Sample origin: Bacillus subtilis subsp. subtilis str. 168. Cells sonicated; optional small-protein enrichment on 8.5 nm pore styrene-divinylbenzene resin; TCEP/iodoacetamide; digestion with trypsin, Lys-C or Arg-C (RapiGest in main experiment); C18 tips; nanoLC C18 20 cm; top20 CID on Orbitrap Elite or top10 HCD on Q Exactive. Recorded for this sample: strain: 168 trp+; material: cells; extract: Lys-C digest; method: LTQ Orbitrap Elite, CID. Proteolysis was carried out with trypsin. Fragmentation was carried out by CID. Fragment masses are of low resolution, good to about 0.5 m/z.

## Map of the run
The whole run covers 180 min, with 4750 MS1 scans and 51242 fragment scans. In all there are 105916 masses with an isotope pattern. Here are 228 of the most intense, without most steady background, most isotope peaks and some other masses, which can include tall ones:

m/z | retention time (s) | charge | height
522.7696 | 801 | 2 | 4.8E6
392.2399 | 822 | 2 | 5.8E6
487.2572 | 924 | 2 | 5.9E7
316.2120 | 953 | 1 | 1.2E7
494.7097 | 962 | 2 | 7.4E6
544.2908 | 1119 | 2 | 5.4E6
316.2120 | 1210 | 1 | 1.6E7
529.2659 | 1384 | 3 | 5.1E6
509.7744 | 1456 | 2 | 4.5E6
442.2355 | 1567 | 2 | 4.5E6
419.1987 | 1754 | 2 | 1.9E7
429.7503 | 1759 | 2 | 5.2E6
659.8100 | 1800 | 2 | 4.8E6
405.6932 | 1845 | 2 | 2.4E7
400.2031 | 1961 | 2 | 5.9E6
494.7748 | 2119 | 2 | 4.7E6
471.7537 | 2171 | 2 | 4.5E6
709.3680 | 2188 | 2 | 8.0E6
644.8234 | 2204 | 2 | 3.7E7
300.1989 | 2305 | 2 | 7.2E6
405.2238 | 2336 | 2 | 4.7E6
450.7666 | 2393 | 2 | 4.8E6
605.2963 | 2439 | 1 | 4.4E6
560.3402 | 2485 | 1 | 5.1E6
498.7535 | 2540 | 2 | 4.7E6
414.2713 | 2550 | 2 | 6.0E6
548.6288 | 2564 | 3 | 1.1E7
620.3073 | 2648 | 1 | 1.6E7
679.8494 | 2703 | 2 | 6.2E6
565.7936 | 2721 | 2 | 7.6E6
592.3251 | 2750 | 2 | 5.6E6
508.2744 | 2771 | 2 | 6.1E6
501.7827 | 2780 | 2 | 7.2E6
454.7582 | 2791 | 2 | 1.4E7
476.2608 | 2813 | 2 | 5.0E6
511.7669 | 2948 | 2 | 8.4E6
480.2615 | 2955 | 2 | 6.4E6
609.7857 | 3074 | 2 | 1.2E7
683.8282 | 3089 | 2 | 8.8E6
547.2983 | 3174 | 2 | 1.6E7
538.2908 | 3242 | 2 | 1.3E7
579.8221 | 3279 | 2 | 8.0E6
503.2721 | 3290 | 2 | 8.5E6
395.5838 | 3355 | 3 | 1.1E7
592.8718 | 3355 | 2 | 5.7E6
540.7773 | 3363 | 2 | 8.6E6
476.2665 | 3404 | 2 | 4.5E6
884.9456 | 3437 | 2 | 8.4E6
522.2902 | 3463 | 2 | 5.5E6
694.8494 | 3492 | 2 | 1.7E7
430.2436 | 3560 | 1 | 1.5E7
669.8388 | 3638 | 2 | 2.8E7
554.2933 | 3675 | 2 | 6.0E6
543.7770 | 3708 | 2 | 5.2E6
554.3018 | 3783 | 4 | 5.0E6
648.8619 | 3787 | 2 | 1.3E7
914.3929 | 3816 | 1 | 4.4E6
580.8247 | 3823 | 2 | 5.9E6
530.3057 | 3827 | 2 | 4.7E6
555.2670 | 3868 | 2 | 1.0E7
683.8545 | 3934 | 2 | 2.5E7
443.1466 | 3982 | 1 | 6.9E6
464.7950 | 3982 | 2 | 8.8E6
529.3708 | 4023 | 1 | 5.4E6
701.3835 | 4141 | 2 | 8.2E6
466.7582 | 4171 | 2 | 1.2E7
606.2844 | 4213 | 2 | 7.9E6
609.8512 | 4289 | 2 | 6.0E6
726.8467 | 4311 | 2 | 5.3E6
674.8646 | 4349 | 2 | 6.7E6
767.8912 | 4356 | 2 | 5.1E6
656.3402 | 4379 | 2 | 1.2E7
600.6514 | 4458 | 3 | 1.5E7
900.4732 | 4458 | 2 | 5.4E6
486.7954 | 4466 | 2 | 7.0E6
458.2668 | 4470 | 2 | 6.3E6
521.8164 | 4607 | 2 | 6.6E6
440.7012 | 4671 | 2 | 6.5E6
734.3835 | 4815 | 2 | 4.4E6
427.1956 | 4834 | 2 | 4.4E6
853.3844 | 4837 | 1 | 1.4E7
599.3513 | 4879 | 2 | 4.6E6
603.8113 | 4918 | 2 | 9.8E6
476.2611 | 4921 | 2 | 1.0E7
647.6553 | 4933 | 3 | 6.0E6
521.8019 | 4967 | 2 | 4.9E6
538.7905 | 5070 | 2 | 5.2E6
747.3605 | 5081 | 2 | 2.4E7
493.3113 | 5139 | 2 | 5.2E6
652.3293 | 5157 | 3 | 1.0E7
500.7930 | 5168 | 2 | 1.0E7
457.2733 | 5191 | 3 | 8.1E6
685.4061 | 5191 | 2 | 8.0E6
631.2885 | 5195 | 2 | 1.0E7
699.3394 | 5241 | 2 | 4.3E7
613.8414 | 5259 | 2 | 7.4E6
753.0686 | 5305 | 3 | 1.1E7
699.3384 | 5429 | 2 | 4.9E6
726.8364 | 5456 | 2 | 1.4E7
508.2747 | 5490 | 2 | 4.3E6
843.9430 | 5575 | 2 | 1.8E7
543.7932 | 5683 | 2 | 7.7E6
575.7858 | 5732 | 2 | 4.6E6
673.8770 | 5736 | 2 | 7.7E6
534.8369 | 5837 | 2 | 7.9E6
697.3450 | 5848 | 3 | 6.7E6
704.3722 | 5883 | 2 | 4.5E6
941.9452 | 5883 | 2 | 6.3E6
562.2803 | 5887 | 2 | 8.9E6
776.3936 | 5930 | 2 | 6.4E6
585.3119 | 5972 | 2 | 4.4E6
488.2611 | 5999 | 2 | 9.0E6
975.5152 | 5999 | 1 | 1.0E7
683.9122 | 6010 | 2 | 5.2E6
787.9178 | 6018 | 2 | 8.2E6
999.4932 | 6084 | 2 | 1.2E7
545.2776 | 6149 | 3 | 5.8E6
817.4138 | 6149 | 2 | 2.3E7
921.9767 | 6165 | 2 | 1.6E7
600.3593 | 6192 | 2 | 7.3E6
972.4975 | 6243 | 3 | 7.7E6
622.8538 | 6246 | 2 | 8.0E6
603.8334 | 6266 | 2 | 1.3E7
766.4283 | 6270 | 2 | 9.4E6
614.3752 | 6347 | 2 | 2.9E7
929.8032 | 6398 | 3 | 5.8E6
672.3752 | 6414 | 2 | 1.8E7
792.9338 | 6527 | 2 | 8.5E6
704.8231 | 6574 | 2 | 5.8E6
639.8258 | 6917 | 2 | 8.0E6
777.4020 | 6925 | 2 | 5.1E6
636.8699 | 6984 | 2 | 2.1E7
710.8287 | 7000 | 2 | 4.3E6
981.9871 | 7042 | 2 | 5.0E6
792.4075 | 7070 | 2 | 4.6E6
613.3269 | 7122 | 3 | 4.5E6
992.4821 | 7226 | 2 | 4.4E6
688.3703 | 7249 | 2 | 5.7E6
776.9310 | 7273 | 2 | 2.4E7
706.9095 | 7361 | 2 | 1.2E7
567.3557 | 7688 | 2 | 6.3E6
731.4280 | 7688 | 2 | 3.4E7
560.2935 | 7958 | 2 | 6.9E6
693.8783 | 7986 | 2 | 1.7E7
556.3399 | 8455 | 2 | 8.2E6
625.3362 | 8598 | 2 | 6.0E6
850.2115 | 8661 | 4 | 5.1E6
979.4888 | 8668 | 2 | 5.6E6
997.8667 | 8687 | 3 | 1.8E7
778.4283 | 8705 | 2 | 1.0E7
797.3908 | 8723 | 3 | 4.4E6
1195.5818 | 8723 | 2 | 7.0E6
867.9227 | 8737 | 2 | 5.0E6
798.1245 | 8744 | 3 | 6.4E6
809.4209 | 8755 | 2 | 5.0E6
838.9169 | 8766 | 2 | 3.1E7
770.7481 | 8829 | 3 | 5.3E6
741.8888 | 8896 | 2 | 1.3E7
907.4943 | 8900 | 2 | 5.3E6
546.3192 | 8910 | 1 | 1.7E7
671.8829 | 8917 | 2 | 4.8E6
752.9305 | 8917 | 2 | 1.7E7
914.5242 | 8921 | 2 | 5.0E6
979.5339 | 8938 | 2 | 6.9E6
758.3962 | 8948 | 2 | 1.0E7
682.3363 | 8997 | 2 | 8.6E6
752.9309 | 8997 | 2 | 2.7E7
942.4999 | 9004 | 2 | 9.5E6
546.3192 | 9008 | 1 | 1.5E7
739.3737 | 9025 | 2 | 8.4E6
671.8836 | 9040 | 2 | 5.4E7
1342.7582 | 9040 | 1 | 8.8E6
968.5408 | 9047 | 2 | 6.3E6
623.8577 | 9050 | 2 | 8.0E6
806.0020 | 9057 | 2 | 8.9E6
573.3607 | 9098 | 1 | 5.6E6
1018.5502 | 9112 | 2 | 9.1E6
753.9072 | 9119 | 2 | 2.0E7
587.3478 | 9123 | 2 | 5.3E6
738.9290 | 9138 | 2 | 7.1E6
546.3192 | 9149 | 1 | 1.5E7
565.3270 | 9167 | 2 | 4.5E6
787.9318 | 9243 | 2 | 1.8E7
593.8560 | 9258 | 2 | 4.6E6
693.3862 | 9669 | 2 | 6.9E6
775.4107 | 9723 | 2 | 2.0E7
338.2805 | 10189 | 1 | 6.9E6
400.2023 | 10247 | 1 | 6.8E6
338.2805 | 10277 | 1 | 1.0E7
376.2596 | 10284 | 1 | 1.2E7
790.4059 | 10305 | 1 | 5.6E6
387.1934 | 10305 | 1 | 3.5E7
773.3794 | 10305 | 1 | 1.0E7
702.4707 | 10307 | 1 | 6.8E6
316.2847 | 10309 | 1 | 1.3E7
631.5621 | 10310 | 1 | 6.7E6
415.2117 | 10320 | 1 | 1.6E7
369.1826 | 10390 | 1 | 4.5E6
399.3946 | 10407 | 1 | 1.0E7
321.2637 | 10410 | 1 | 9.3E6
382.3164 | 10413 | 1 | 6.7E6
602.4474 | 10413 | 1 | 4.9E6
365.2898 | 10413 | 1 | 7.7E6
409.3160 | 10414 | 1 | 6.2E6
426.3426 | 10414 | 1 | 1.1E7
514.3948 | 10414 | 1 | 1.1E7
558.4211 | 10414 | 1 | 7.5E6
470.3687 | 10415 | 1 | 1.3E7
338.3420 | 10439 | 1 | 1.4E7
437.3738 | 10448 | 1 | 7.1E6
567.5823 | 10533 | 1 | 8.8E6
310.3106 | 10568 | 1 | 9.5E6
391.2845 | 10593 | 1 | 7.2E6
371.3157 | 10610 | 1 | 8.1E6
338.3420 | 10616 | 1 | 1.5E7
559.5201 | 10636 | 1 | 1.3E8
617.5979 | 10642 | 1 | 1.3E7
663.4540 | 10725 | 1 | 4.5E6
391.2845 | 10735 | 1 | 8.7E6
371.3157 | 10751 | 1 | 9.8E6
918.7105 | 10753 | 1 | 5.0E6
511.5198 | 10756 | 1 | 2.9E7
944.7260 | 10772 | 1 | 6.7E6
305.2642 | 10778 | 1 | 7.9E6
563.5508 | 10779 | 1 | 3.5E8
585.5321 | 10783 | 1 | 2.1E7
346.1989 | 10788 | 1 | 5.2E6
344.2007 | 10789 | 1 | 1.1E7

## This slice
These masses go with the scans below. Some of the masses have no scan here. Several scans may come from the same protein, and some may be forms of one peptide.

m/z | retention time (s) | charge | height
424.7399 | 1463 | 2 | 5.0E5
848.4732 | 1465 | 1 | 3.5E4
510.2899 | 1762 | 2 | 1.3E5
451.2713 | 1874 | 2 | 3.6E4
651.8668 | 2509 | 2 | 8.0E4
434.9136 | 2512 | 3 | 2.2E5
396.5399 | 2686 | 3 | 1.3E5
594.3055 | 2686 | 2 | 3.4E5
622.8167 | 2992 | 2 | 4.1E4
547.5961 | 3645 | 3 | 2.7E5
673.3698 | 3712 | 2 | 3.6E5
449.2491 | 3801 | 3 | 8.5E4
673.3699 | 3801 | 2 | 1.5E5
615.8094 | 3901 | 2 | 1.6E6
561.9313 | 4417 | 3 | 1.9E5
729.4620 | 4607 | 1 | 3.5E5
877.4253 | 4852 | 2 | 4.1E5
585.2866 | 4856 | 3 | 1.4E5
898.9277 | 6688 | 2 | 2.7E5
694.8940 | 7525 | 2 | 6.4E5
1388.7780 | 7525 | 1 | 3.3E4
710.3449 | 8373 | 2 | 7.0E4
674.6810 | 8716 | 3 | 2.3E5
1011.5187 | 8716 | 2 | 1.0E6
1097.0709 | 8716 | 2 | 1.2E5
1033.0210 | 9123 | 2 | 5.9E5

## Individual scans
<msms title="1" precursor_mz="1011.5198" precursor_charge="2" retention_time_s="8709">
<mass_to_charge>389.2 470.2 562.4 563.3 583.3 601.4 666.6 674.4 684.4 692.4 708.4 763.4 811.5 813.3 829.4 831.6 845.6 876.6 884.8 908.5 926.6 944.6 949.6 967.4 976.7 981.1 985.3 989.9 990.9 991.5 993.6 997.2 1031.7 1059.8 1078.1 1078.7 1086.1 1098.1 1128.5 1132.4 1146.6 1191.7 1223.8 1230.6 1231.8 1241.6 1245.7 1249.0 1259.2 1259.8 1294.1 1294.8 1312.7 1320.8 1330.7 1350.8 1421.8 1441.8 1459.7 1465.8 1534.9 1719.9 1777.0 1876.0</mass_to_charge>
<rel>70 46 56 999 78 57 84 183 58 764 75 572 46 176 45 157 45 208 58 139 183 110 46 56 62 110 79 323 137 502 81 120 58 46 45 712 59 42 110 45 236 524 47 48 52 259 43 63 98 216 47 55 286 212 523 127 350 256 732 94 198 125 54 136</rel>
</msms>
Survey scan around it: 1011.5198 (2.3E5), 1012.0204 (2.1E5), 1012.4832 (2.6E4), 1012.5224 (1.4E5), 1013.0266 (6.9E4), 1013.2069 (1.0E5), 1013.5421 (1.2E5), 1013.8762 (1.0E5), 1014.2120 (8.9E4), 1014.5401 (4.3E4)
Shortlist:
  SSVDVLTELSDIAEPYGVK - 0.99
Source protein: Inosose isomerase (iolI, P42419)
What each peak is:
y5: 563.3
y6: 692.4
y7: 763.4
y8: 876.6
y9: 991.5
y10: 1078.7
y11: 1191.7
y12: 1320.8
y13: 1421.8
y14: 1534.9
b4: 389.2
b6: 601.4
b8: 831.6
b9: 944.6
b10: 1031.7
b11: 1146.6
b12: 1259.8
b13: 1330.7
b14: 1459.7
b16: 1719.9
b17: 1777.0
b18: 1876.0
b5-H2O: 470.2
b6-H2O: 583.3
b7-H2O: 684.4
b8-H2O: 813.3
b9-H2O: 926.6
b11-H2O: 1128.5
b12-H2O: 1241.6
b13-H2O: 1312.7
b14-H2O: 1441.8
a7 or y6-H2O: 674.4

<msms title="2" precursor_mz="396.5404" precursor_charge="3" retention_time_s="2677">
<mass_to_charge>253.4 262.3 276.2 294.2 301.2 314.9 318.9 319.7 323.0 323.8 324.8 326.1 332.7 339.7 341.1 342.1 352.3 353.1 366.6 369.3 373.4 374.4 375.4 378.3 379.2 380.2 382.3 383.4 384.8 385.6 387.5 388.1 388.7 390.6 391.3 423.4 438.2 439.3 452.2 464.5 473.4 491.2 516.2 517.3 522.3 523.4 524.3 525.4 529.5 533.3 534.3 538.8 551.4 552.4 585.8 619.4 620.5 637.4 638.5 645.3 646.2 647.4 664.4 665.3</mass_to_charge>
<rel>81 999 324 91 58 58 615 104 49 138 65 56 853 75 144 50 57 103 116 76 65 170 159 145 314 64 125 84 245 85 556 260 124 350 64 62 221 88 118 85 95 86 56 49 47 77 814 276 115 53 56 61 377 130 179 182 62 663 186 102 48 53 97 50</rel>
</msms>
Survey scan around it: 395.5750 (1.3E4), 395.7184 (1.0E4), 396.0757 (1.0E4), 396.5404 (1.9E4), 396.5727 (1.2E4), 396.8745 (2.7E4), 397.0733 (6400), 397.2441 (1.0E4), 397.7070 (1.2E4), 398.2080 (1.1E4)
Shortlist:
  GHNEIITEFK - 0.95
Source protein: Inosose isomerase (iolI, P42419)
What each peak is:
y2: 294.2
y3: 423.4
y4: 524.3
y5: 637.4
b4: 438.2
b5: 551.4
b6: 664.4
b6 2+: 332.7
b5 2+ or y2-H2O: 276.2
precursor-H2O 3+: 390.6
b4 isotope: 439.3
y4 isotope: 525.4
b5 isotope: 552.4
y5 isotope: 638.5
b6 isotope: 665.3

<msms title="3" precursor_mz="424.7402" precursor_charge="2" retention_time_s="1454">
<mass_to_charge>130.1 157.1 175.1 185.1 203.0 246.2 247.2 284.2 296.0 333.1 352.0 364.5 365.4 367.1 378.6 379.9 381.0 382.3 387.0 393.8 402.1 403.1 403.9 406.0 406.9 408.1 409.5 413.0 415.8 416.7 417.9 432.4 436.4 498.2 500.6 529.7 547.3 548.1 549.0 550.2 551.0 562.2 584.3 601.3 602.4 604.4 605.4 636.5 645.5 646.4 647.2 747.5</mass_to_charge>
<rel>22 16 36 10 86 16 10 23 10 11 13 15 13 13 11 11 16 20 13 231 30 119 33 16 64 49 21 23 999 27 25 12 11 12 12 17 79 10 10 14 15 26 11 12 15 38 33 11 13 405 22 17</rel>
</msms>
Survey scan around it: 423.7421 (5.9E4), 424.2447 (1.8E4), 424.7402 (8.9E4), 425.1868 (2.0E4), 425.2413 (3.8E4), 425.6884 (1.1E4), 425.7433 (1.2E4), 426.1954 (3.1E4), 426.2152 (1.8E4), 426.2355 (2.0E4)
Shortlist:
  TTVDVVSK - 0.98
Source protein: Inosose isomerase (iolI, P42419)
What each peak is:
y5: 547.3
y6: 646.4
b2: 203.0
y1-NH3: 130.1
b3-H2O: 284.2
a2: 175.1
precursor-H2O 2+: 415.8
y5 isotope: 548.1

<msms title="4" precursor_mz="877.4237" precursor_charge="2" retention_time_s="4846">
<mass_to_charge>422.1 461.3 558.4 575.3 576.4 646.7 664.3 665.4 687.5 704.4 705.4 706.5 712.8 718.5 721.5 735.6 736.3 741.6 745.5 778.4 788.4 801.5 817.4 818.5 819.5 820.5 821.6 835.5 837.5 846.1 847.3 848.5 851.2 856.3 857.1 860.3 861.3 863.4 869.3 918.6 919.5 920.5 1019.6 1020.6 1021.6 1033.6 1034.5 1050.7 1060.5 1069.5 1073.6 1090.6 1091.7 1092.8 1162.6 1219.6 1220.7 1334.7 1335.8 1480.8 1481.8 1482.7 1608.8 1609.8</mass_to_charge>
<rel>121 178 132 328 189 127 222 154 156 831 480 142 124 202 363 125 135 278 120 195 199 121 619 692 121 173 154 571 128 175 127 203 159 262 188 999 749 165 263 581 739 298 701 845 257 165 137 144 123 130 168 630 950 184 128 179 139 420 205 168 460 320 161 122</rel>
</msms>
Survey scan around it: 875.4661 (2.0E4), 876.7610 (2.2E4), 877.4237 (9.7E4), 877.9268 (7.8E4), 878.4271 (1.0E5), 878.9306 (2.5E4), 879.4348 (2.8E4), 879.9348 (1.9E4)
Shortlist:
  LC(cam)FNEATTLENSNLK - 0.99
Source protein: Inosose isomerase (iolI, P42419)
What each peak is:
y4: 461.3
y5: 575.3
y6: 704.4
y7: 817.4
y8: 918.6
y9: 1019.6
y10: 1090.6
y11: 1219.6
y13: 1480.8
b5: 664.3
y5-NH3: 558.4
y6-NH3: 687.5
y10-NH3: 1073.6
b7-H2O: 818.5
b8-H2O: 919.5
b9-NH3: 1033.6
y6 isotope: 705.4
b7-H2O isotope: 819.5
b8-H2O isotope: 920.5
b9-NH3 isotope: 1034.5
y11 isotope: 1220.7

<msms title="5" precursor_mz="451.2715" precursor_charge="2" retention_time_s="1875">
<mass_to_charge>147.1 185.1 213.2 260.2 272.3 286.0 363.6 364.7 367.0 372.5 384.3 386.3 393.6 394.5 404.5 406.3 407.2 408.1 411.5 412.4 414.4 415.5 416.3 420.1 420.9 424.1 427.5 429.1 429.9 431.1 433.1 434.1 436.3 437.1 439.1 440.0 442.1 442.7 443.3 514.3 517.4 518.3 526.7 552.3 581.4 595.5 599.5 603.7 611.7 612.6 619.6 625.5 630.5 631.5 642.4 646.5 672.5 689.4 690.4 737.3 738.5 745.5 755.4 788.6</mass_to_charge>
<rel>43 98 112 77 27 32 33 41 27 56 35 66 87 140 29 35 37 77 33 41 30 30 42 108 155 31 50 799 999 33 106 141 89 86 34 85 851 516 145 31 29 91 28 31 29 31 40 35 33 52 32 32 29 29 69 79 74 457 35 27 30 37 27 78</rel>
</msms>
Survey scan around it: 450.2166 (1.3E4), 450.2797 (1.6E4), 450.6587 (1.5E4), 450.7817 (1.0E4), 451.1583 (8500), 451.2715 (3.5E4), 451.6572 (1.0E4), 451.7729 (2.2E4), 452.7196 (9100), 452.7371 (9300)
Shortlist:
  IVK(carb)EEIK - 0.90
Source protein: Inosose isomerase (iolI, P42419)
What each peak is:
y1: 147.1
y2: 260.2
y4: 518.3
y5: 689.4
b2: 213.2
b3: 384.3
b5: 642.4
b6: 755.4
b6-NH3: 738.5
a2: 185.1
precursor-H2O 2+: 442.1
y5 isotope: 690.4

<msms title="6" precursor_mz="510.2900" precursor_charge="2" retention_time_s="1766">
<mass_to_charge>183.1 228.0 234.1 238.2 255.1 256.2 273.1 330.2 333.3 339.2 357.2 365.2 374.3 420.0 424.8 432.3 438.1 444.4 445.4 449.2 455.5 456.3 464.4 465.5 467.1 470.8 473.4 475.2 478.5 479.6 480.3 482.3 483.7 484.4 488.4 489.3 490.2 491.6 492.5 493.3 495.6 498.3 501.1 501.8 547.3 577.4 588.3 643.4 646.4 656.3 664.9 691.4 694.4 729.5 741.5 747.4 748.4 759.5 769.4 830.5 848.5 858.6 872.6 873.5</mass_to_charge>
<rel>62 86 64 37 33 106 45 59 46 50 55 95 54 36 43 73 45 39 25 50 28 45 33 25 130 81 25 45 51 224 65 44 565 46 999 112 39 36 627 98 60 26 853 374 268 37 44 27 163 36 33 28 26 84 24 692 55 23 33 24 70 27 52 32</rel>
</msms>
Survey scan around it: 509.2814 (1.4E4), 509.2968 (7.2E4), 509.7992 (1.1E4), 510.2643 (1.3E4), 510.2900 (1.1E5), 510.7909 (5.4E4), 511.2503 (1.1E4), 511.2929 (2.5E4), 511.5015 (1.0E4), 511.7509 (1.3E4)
Shortlist:
  (carb)-KTTVDVVSK - 0.75
  K(carb)TTVDVVSK - 0.15
Same sequence; the site is what is uncertain.
Source protein: Inosose isomerase (iolI, P42419)
What each peak is (first sequence):
y2: 234.1
y3: 333.3
y4: 432.3
y5: 547.3
y6: 646.4
y7: 747.4
y8: 848.5
b2: 273.1
b5: 588.3
b8: 873.5
y7-H2O: 729.5
y7-H2O 2+: 365.2
y8-H2O: 830.5
b2-H2O: 255.1
b2-NH3: 256.2
b3-NH3: 357.2
b4-NH3: 456.3
b7-NH3: 769.4
precursor-H2O 2+: 501.1
y7 isotope: 748.4

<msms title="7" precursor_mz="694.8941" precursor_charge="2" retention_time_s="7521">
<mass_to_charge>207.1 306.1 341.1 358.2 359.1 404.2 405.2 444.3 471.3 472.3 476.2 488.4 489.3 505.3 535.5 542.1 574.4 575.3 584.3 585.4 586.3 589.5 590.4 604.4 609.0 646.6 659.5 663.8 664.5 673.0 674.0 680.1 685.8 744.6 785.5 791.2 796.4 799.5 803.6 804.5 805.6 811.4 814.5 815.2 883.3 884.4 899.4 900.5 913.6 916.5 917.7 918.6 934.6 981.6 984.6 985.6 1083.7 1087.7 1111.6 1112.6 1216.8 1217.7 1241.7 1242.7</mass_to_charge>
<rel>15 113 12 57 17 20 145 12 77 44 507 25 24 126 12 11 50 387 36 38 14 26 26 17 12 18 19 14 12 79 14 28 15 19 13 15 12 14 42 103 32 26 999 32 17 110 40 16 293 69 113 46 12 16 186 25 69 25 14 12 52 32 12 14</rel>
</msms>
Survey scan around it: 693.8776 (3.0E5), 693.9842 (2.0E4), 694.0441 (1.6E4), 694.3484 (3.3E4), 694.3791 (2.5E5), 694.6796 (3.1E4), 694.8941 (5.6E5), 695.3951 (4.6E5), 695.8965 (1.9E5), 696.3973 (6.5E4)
Shortlist:
  (carb)-YVVAVPLVTEQK - 0.90
Source protein: Inosose isomerase (iolI, P42419)
What each peak is:
y3: 404.2
y4: 505.3
y5: 604.4
y7: 814.5
y8: 913.6
y9: 984.6
y10: 1083.7
b2: 306.1
b3: 405.2
b4: 476.2
b5: 575.3
b7: 785.5
b8: 884.4
b9: 985.6

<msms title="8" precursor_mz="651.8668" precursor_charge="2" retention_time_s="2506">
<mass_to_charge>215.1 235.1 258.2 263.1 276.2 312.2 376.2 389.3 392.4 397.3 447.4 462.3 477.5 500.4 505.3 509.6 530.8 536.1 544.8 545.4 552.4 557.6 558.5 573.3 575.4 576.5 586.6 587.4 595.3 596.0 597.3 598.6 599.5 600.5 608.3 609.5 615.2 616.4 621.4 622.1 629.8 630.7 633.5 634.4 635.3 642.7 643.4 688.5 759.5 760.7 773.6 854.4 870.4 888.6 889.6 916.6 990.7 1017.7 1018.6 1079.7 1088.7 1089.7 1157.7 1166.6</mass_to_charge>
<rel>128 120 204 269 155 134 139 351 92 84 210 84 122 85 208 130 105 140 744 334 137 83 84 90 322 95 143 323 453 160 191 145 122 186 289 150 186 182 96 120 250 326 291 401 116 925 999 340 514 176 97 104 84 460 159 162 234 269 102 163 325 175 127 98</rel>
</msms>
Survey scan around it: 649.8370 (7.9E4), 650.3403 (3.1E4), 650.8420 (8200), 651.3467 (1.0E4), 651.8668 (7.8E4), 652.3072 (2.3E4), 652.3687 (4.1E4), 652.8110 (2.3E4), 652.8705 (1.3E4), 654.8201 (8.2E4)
Shortlist:
  LTAEEAIQTAKK - 0.99
Source protein: Inosose isomerase (iolI, P42419)
What each peak is:
y4: 447.4
y5: 575.4
y6: 688.5
y7: 759.5
y8: 888.6
y9: 1017.7
y9 2+: 509.6
y10: 1088.7
y10 2+: 544.8
y11 2+: 595.3
b2: 215.1
b4-H2O: 397.3
b6-H2O: 597.3
a3 or y2-NH3: 258.2
precursor-H2O 2+: 642.7
y5 isotope: 576.5
y7 isotope: 760.7
y8 isotope: 889.6
y9 isotope: 1018.6
y10 isotope: 1089.7

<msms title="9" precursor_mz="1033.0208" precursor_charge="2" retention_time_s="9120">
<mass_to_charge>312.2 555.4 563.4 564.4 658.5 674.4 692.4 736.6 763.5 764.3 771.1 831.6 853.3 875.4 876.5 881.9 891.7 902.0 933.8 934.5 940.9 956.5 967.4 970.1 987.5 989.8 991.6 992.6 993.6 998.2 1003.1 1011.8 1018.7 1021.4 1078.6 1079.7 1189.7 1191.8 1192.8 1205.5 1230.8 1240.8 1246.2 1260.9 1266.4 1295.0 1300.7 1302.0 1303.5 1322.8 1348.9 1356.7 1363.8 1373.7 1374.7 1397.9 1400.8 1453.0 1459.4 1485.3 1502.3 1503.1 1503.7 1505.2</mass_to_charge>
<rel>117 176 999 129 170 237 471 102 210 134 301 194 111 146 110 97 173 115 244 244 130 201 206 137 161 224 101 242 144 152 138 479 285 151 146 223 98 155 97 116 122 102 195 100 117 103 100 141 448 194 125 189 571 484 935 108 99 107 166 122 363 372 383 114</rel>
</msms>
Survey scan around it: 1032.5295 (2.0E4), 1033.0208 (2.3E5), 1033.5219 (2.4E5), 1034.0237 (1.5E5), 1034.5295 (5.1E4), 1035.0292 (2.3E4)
Shortlist:
  (carb)-SSVDVLTELSDIAEPYGVK - 0.25
Source protein: Inosose isomerase (iolI, P42419), if the peptide is right
What each peak is:
y5: 563.4
y6: 692.4
y7: 763.5
y9: 991.6
y10: 1078.6
y11: 1191.8
b9: 987.5
b11: 1189.7
b13: 1373.7
b14: 1503.1
y6-H2O: 674.4
y5 isotope: 564.4
y7 isotope: 764.3
y11 isotope: 1192.8

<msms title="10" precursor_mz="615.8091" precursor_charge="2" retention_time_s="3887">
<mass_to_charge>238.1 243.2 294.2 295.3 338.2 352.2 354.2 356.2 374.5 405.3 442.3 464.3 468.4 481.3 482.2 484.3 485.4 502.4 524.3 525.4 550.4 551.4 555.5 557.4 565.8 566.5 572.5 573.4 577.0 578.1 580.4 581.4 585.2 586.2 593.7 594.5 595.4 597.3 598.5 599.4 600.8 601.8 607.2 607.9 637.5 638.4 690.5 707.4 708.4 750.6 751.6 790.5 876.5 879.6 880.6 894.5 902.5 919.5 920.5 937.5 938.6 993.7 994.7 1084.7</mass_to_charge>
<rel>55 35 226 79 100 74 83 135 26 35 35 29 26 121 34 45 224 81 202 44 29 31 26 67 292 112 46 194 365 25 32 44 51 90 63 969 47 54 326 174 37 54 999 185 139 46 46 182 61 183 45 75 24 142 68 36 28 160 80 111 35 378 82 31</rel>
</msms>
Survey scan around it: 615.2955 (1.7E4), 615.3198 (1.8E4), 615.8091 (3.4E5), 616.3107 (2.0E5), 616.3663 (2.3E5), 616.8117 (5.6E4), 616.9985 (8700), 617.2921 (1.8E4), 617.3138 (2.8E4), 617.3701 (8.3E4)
Against scan 2, the neutral mass is about 43.00 Da heavier. The peaks in common include scan 2's y2, y4 and y5. Moved by the same mass: that scan's b4 to 481.3, b5 to 594.5, b6 to 707.4.
Shortlist:
  (carb)-GHNEIITEFK - 0.85
Source protein: Inosose isomerase (iolI, P42419)
What each peak is:
y2: 294.2
y4: 524.3
y5: 637.5
y6: 750.6
y7: 879.6
y8: 993.7
y9 2+: 565.8
b2: 238.1
b3: 352.2
b4: 481.3
b5: 594.5
b6: 707.4
b8: 937.5
b9: 1084.7
y3-H2O: 405.3
b4-NH3: 464.3
b6-NH3: 690.5
b7-H2O: 790.5
b8-H2O: 919.5
precursor-H2O 2+: 607.2
b4 isotope: 482.2
y4 isotope: 525.4
b5 isotope: 595.4
y5 isotope: 638.4
b6 isotope: 708.4
y6 isotope: 751.6
y7 isotope: 880.6
b8 isotope: 938.6
y8 isotope: 994.7

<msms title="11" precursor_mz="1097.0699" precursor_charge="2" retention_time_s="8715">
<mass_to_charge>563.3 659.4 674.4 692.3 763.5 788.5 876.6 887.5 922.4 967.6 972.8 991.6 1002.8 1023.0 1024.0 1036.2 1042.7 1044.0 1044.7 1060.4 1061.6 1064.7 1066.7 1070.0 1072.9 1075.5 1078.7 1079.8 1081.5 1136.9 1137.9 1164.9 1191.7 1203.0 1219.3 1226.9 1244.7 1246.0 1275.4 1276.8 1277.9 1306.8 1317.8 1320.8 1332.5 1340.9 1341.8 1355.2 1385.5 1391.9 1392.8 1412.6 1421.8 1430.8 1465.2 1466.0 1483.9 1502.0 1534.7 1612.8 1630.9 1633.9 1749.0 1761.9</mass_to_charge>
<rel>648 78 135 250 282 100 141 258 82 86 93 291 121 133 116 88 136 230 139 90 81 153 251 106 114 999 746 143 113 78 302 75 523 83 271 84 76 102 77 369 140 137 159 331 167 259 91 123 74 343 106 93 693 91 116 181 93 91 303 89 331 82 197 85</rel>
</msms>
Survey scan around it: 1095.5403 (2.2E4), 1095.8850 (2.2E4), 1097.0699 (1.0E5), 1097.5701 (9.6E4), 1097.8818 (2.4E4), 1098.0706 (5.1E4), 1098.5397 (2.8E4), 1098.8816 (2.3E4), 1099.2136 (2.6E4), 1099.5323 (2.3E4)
Relative to scan 1, the neutral mass is about 171.10 Da heavier. Recurring here: scan 1's y7, y8, y9, y10, y11, y12, y13 and y14. Shifted by that mass: scan 1's b11 to 1317.8 (b12 here), b12 to 1430.8 (b13 here), b13 to 1502.0 (b14 here), b14 to 1630.9 (b15 here).
Shortlist:
  (carb)-KSSVDVLTELSDIAEPYGVK - 0.70
  K(carb)SSVDVLTELSDIAEPYGVK - 0.10
Same sequence; the site is what is uncertain.
Source protein: Inosose isomerase (iolI, P42419), if the peptide is right
What each peak is (first sequence):
y5: 563.3
y6: 692.3
y7: 763.5
y8: 876.6
y9: 991.6
y10: 1078.7
y11: 1191.7
y12: 1320.8
y13: 1421.8
y14: 1534.7
y15: 1633.9
y16: 1749.0
b6: 659.4
b12: 1317.8
b13: 1430.8
b14: 1502.0
b15: 1630.9
y6-H2O: 674.4
b14-H2O: 1483.9
b15-H2O: 1612.8
y10 isotope: 1079.8

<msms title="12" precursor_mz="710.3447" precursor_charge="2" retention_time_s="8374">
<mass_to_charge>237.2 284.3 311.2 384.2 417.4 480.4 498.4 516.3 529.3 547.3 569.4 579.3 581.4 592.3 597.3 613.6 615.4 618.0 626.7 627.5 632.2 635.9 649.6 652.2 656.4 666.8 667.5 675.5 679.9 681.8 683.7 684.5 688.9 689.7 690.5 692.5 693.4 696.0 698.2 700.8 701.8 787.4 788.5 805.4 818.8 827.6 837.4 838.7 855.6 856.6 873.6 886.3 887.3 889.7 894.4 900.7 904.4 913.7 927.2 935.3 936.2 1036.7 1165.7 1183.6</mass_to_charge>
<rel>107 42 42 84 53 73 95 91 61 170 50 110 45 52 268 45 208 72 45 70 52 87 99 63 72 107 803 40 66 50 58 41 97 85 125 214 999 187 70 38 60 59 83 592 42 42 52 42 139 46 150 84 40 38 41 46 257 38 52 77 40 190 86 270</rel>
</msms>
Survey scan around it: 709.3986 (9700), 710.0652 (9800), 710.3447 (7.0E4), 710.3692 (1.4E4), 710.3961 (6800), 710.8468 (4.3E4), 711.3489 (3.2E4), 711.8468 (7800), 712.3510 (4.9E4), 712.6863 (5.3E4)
Shortlist:
  TTVDVVSK(carb)YFSM - 0.90
Source protein: Inosose isomerase (iolI, P42419)
What each peak is:
y2: 237.2
y3: 384.2
y4: 547.3
y6: 805.4
y7: 904.4
b4: 417.4
b5: 516.3
b6: 615.4
b8: 873.6
b9: 1036.7
b10: 1183.6
b11 2+: 635.9
y4-H2O: 529.3
y6-H2O: 787.4
y6-NH3: 788.5
b3-H2O: 284.3
b5-H2O: 498.4
b6-H2O: 597.3
b8-H2O: 855.6
b10-H2O: 1165.7

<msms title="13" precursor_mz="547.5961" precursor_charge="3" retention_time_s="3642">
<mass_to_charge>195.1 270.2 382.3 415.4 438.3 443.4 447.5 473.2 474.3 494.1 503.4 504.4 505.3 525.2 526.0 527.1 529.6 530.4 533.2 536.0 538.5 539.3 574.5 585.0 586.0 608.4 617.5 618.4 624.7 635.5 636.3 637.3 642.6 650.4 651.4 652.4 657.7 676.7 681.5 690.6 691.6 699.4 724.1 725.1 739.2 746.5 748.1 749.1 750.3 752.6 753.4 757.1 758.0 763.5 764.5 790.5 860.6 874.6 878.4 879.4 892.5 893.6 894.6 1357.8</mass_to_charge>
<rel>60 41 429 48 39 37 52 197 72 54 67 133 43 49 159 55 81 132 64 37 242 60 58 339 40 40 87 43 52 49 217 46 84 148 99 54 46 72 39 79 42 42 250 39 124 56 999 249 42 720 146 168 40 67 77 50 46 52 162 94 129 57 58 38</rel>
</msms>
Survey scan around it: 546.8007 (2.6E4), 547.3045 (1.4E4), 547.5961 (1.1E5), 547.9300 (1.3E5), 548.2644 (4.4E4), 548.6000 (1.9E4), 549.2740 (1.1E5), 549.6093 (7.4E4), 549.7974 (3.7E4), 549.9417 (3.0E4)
Shortlist:
  HGYDYIEIRTMDK - 0.99
Source protein: Inosose isomerase (iolI, P42419)
What each peak is:
y5: 650.4
y6: 763.5
y6 2+: 382.3
y7: 892.5
y8 2+: 503.4
y9 2+: 585.0
y10 2+: 642.6
y11 2+: 724.1
y12 2+: 752.6
b2: 195.1
b4: 473.2
b5: 636.3
b7: 878.4
b9 2+: 574.5
b11 2+: 690.6
b12 2+: 748.1
b12-H2O 2+: 739.2
b4 isotope: 474.3
b5 isotope: 637.3
b7 isotope: 879.4
y7 isotope: 893.6

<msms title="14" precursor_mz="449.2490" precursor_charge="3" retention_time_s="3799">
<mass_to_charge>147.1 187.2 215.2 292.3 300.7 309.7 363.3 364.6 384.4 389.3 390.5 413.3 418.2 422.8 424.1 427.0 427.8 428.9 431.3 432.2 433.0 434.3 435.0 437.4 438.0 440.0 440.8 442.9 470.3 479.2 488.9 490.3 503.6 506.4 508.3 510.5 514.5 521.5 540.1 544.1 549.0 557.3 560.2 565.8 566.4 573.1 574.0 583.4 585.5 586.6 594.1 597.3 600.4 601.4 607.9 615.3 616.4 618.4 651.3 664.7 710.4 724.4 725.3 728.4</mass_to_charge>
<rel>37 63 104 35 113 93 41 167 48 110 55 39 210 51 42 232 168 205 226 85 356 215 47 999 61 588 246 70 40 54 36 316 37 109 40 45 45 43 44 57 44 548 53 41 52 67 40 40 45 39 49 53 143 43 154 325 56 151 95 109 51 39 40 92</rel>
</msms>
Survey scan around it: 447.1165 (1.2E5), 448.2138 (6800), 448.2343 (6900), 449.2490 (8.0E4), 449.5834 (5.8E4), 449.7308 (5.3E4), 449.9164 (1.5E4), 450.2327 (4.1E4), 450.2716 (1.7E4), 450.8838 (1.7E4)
Relative to scan 8, the neutral mass is about 43.01 Da heavier. Recurring here: scan 8's b2. Shifted by that mass, divided by the ion's charge: scan 8's y4 to 490.3, y5 to 618.4, y10 2+ to 566.4.
Shortlist:
  LTAEEAIQTAK(carb)K - 0.85
Source protein: Inosose isomerase (iolI, P42419)
What each peak is:
y1: 147.1
y3: 389.3
y4: 490.3
y5: 618.4
y5 2+: 309.7
y10 2+: 566.4
b2: 215.2
b6: 615.3
b7: 728.4
b7 2+: 364.6
b8 2+: 428.9
b9 2+: 479.2
y10-H2O 2+: 557.3
y11-H2O 2+: 607.9
b6-H2O: 597.3
b7-H2O: 710.4
a2: 187.2
b11 2+ or y5-H2O: 600.4
b6 isotope: 616.4

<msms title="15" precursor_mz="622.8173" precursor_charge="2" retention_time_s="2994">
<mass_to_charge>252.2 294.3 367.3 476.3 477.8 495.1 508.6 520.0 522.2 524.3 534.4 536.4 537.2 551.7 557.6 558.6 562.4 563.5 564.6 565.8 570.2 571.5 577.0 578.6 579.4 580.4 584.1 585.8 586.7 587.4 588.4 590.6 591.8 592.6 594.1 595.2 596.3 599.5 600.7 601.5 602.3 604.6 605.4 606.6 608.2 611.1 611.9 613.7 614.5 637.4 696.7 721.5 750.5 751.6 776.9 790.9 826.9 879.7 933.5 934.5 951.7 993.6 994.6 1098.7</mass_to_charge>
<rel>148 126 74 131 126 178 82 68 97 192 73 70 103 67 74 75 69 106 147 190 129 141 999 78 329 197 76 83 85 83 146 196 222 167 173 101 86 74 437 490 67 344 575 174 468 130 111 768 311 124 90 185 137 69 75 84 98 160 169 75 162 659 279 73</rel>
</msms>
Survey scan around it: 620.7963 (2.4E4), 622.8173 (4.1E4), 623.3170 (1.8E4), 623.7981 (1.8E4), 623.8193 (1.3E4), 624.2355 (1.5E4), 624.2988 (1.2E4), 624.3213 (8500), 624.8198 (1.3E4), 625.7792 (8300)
Compared with scan 2, this peptide measures about 57.02 Da heavier. Recurring here: that scan's y2, y4 and y5. Shifted by that mass: that scan's b4 to 495.1, b5 to 608.2, b6 to 721.5.
Shortlist:
  (cam)-GHNEIITEFK - 0.65
Source protein: Inosose isomerase (iolI, P42419), if the peptide is right
What each peak is:
y2: 294.3
y4: 524.3
y5: 637.4
y6: 750.5
y7: 879.7
y8: 993.6
y9 2+: 565.8
b2: 252.2
b4: 495.1
b5: 608.2
b6: 721.5
b8: 951.7
b9: 1098.7
b8-H2O: 933.5
precursor-H2O 2+: 613.7
y6 isotope: 751.6
y8 isotope: 994.6

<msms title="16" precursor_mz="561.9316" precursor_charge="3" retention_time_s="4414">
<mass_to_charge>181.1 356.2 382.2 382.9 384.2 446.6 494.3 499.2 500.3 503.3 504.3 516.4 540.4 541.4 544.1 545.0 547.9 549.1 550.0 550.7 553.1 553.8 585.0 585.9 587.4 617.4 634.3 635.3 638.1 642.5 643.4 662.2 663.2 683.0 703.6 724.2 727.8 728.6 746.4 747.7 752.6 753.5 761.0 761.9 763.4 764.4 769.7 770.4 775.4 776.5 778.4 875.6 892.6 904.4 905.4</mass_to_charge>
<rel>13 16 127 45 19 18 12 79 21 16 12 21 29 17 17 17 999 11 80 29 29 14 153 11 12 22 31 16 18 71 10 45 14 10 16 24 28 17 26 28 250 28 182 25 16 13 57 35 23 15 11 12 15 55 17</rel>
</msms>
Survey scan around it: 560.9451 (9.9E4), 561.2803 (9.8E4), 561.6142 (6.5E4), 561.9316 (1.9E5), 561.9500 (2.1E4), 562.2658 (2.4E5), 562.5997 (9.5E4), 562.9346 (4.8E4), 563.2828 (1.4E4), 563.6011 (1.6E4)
Compared with scan 13, the neutral mass is about 43.01 Da heavier. Recurring here: that scan's y6 2+, y9 2+, y10 2+, y11 2+ and y12 2+.
Shortlist:
  (carb)-HGYDYIEIRTMDK - 0.90
Source protein: Inosose isomerase (iolI, P42419)
What each peak is:
y6 2+: 382.2
y9 2+: 585.0
y10 2+: 642.5
y11 2+: 724.2
y12 2+: 752.6
y6-NH3: 746.4

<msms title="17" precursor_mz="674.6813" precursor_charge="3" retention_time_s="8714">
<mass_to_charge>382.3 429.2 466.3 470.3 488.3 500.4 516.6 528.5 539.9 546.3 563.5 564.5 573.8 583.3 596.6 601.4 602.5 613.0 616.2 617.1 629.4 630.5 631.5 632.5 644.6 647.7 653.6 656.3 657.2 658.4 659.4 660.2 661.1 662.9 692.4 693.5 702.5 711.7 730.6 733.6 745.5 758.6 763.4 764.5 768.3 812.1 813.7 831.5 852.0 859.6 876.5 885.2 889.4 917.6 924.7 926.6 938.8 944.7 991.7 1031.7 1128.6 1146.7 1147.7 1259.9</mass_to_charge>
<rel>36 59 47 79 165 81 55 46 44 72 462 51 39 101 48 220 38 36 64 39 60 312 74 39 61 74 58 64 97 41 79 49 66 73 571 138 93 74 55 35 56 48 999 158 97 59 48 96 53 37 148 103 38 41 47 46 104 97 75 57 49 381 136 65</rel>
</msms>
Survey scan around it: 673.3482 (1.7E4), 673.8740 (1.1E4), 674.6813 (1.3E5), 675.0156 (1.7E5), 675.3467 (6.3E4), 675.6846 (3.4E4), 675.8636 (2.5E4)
Same neutral mass as scan 1, in a different charge state and at about the same time. The peaks in common include scan 1's b10, b11, b12, y5, y6, y7, y8 and y9.
Shortlist:
  SSVDVLTELSDIAEPYGVK - 0.99
Source protein: Inosose isomerase (iolI, P42419)
What each peak is:
y4: 466.3
y5: 563.5
y6: 692.4
y7: 763.4
y8: 876.5
y9: 991.7
y10 2+: 539.9
y11 2+: 596.6
y12 2+: 661.1
y13 2+: 711.7
y14 2+: 768.3
y17 2+: 924.7
b5: 488.3
b6: 601.4
b7: 702.5
b8: 831.5
b9: 944.7
b10: 1031.7
b10 2+: 516.6
b11: 1146.7
b12: 1259.9
b12 2+: 630.5
b14 2+: 730.6
b18 2+: 938.8
y7-H2O: 745.5
b6-H2O: 583.3
b9-H2O: 926.6
b13-H2O 2+: 657.2
y5 isotope: 564.5
b6 isotope: 602.5
y6 isotope: 693.5
y7 isotope: 764.5
b11 isotope: 1147.7

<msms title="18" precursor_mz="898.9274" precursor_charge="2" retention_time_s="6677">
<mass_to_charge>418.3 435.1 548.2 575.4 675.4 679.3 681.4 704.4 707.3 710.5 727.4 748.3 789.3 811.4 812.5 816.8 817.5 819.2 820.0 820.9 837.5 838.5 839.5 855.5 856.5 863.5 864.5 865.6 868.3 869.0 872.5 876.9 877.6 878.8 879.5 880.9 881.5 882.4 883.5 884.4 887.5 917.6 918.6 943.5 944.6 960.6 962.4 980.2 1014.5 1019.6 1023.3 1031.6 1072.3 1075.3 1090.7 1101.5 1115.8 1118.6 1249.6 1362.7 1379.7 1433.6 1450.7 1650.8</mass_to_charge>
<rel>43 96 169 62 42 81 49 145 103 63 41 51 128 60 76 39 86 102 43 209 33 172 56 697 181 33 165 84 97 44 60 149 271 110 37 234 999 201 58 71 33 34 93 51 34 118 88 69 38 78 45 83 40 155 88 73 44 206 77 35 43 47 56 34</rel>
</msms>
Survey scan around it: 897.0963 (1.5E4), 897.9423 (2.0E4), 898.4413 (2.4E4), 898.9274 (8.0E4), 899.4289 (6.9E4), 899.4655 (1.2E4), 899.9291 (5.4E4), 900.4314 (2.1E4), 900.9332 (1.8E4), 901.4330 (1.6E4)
Compared with scan 4, the neutral mass is about 43.01 Da heavier. The peaks in common include that scan's y5, y6, y7, y8, y9 and y10. Shifted by that mass: scan 4's b5 to 707.3.
Shortlist:
  (carb)-LC(cam)FNEATTLENSNLK - 0.90
Source protein: Inosose isomerase (iolI, P42419)
What each peak is:
y5: 575.4
y6: 704.4
y7: 817.5
y8: 918.6
y9: 1019.6
y10: 1090.7
y14 2+: 820.9
b5: 707.3
b14: 1650.8
b8-H2O: 962.4
a5: 679.3

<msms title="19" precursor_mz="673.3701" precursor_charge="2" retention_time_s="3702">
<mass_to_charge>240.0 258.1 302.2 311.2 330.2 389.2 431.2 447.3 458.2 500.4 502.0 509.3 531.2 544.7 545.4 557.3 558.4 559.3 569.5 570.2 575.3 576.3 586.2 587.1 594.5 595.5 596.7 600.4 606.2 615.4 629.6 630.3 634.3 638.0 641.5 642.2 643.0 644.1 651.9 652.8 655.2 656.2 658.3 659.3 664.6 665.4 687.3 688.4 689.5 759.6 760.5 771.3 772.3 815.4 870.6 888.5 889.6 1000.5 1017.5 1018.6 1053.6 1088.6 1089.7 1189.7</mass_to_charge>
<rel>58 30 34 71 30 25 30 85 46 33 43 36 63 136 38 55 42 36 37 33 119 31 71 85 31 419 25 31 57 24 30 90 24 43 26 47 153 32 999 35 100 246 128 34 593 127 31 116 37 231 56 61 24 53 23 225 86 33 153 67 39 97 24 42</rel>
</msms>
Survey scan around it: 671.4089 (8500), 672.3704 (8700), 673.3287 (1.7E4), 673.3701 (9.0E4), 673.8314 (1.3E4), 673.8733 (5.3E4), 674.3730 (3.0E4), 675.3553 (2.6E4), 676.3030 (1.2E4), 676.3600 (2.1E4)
Against scan 8, this peptide measures about 43.01 Da heavier. Shared peaks include that scan's y6, y7, y8, y9, y9 2+, y10, y10 2+ and y11 2+.
Shortlist:
  (carb)-LTAEEAIQTAKK - 0.85
Source protein: Inosose isomerase (iolI, P42419)
What each peak is:
y4: 447.3
y5: 575.3
y6: 688.4
y7: 759.6
y8: 888.5
y9: 1017.5
y9 2+: 509.3
y10: 1088.6
y10 2+: 544.7
y11: 1189.7
y11 2+: 595.5
b4: 458.2
b6: 658.3
b7: 771.3
y5-H2O: 557.3
b2-H2O: 240.0
b3-H2O: 311.2
a6: 630.3
precursor-H2O 2+: 664.6
y5 isotope: 576.3
b6 isotope: 659.3
y6 isotope: 689.5
y7 isotope: 760.5
b7 isotope: 772.3
y8 isotope: 889.6
y9 isotope: 1018.6
y10 isotope: 1089.7

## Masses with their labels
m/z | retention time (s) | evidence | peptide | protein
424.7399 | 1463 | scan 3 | TTVDVVSK | iolI
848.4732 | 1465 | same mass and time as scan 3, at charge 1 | TTVDVVSK | iolI
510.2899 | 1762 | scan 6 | (carb)-KTTVDVVSK (site uncertain) | iolI
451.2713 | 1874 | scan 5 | IVK(carb)EEIK | iolI
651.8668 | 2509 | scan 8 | LTAEEAIQTAKK | iolI
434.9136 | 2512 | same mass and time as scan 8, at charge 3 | LTAEEAIQTAKK | iolI
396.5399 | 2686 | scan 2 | GHNEIITEFK | iolI
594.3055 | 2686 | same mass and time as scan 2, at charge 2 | GHNEIITEFK | iolI
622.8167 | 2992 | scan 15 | (cam)-GHNEIITEFK (uncertain) | iolI, if the peptide is right
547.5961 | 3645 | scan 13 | HGYDYIEIRTMDK | iolI
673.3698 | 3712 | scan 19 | (carb)-LTAEEAIQTAKK | iolI
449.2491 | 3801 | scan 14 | LTAEEAIQTAK(carb)K | iolI
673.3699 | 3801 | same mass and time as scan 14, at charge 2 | LTAEEAIQTAK(carb)K | iolI
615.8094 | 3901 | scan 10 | (carb)-GHNEIITEFK | iolI
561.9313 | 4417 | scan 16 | (carb)-HGYDYIEIRTMDK | iolI
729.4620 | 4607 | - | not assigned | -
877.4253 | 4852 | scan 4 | LC(cam)FNEATTLENSNLK | iolI
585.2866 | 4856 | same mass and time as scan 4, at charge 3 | LC(cam)FNEATTLENSNLK | iolI
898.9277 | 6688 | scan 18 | (carb)-LC(cam)FNEATTLENSNLK | iolI
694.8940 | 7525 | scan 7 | (carb)-YVVAVPLVTEQK | iolI
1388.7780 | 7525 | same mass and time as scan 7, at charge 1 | (carb)-YVVAVPLVTEQK | iolI
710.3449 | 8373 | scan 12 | TTVDVVSK(carb)YFSM | iolI
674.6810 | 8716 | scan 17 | SSVDVLTELSDIAEPYGVK | iolI
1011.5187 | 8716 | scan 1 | SSVDVLTELSDIAEPYGVK | iolI
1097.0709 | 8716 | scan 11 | (carb)-KSSVDVLTELSDIAEPYGVK (uncertain) | iolI, if the peptide is right
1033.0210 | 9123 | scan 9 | (carb)-SSVDVLTELSDIAEPYGVK (only a guess) | iolI, if the peptide is right

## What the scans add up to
- Scans 1, 2, 3, 4, 5, 6, 7, 8, 10, 12, 13, 14, 16, 17, 18 and 19: 10 peptides of Inosose isomerase (iolI, P42419). These scans cover residues 3-17, 26-38, 78-87, 100-118, 120-138 and 255-278 of its 278 residues. Scans 9, 11 and 15 may belong here too.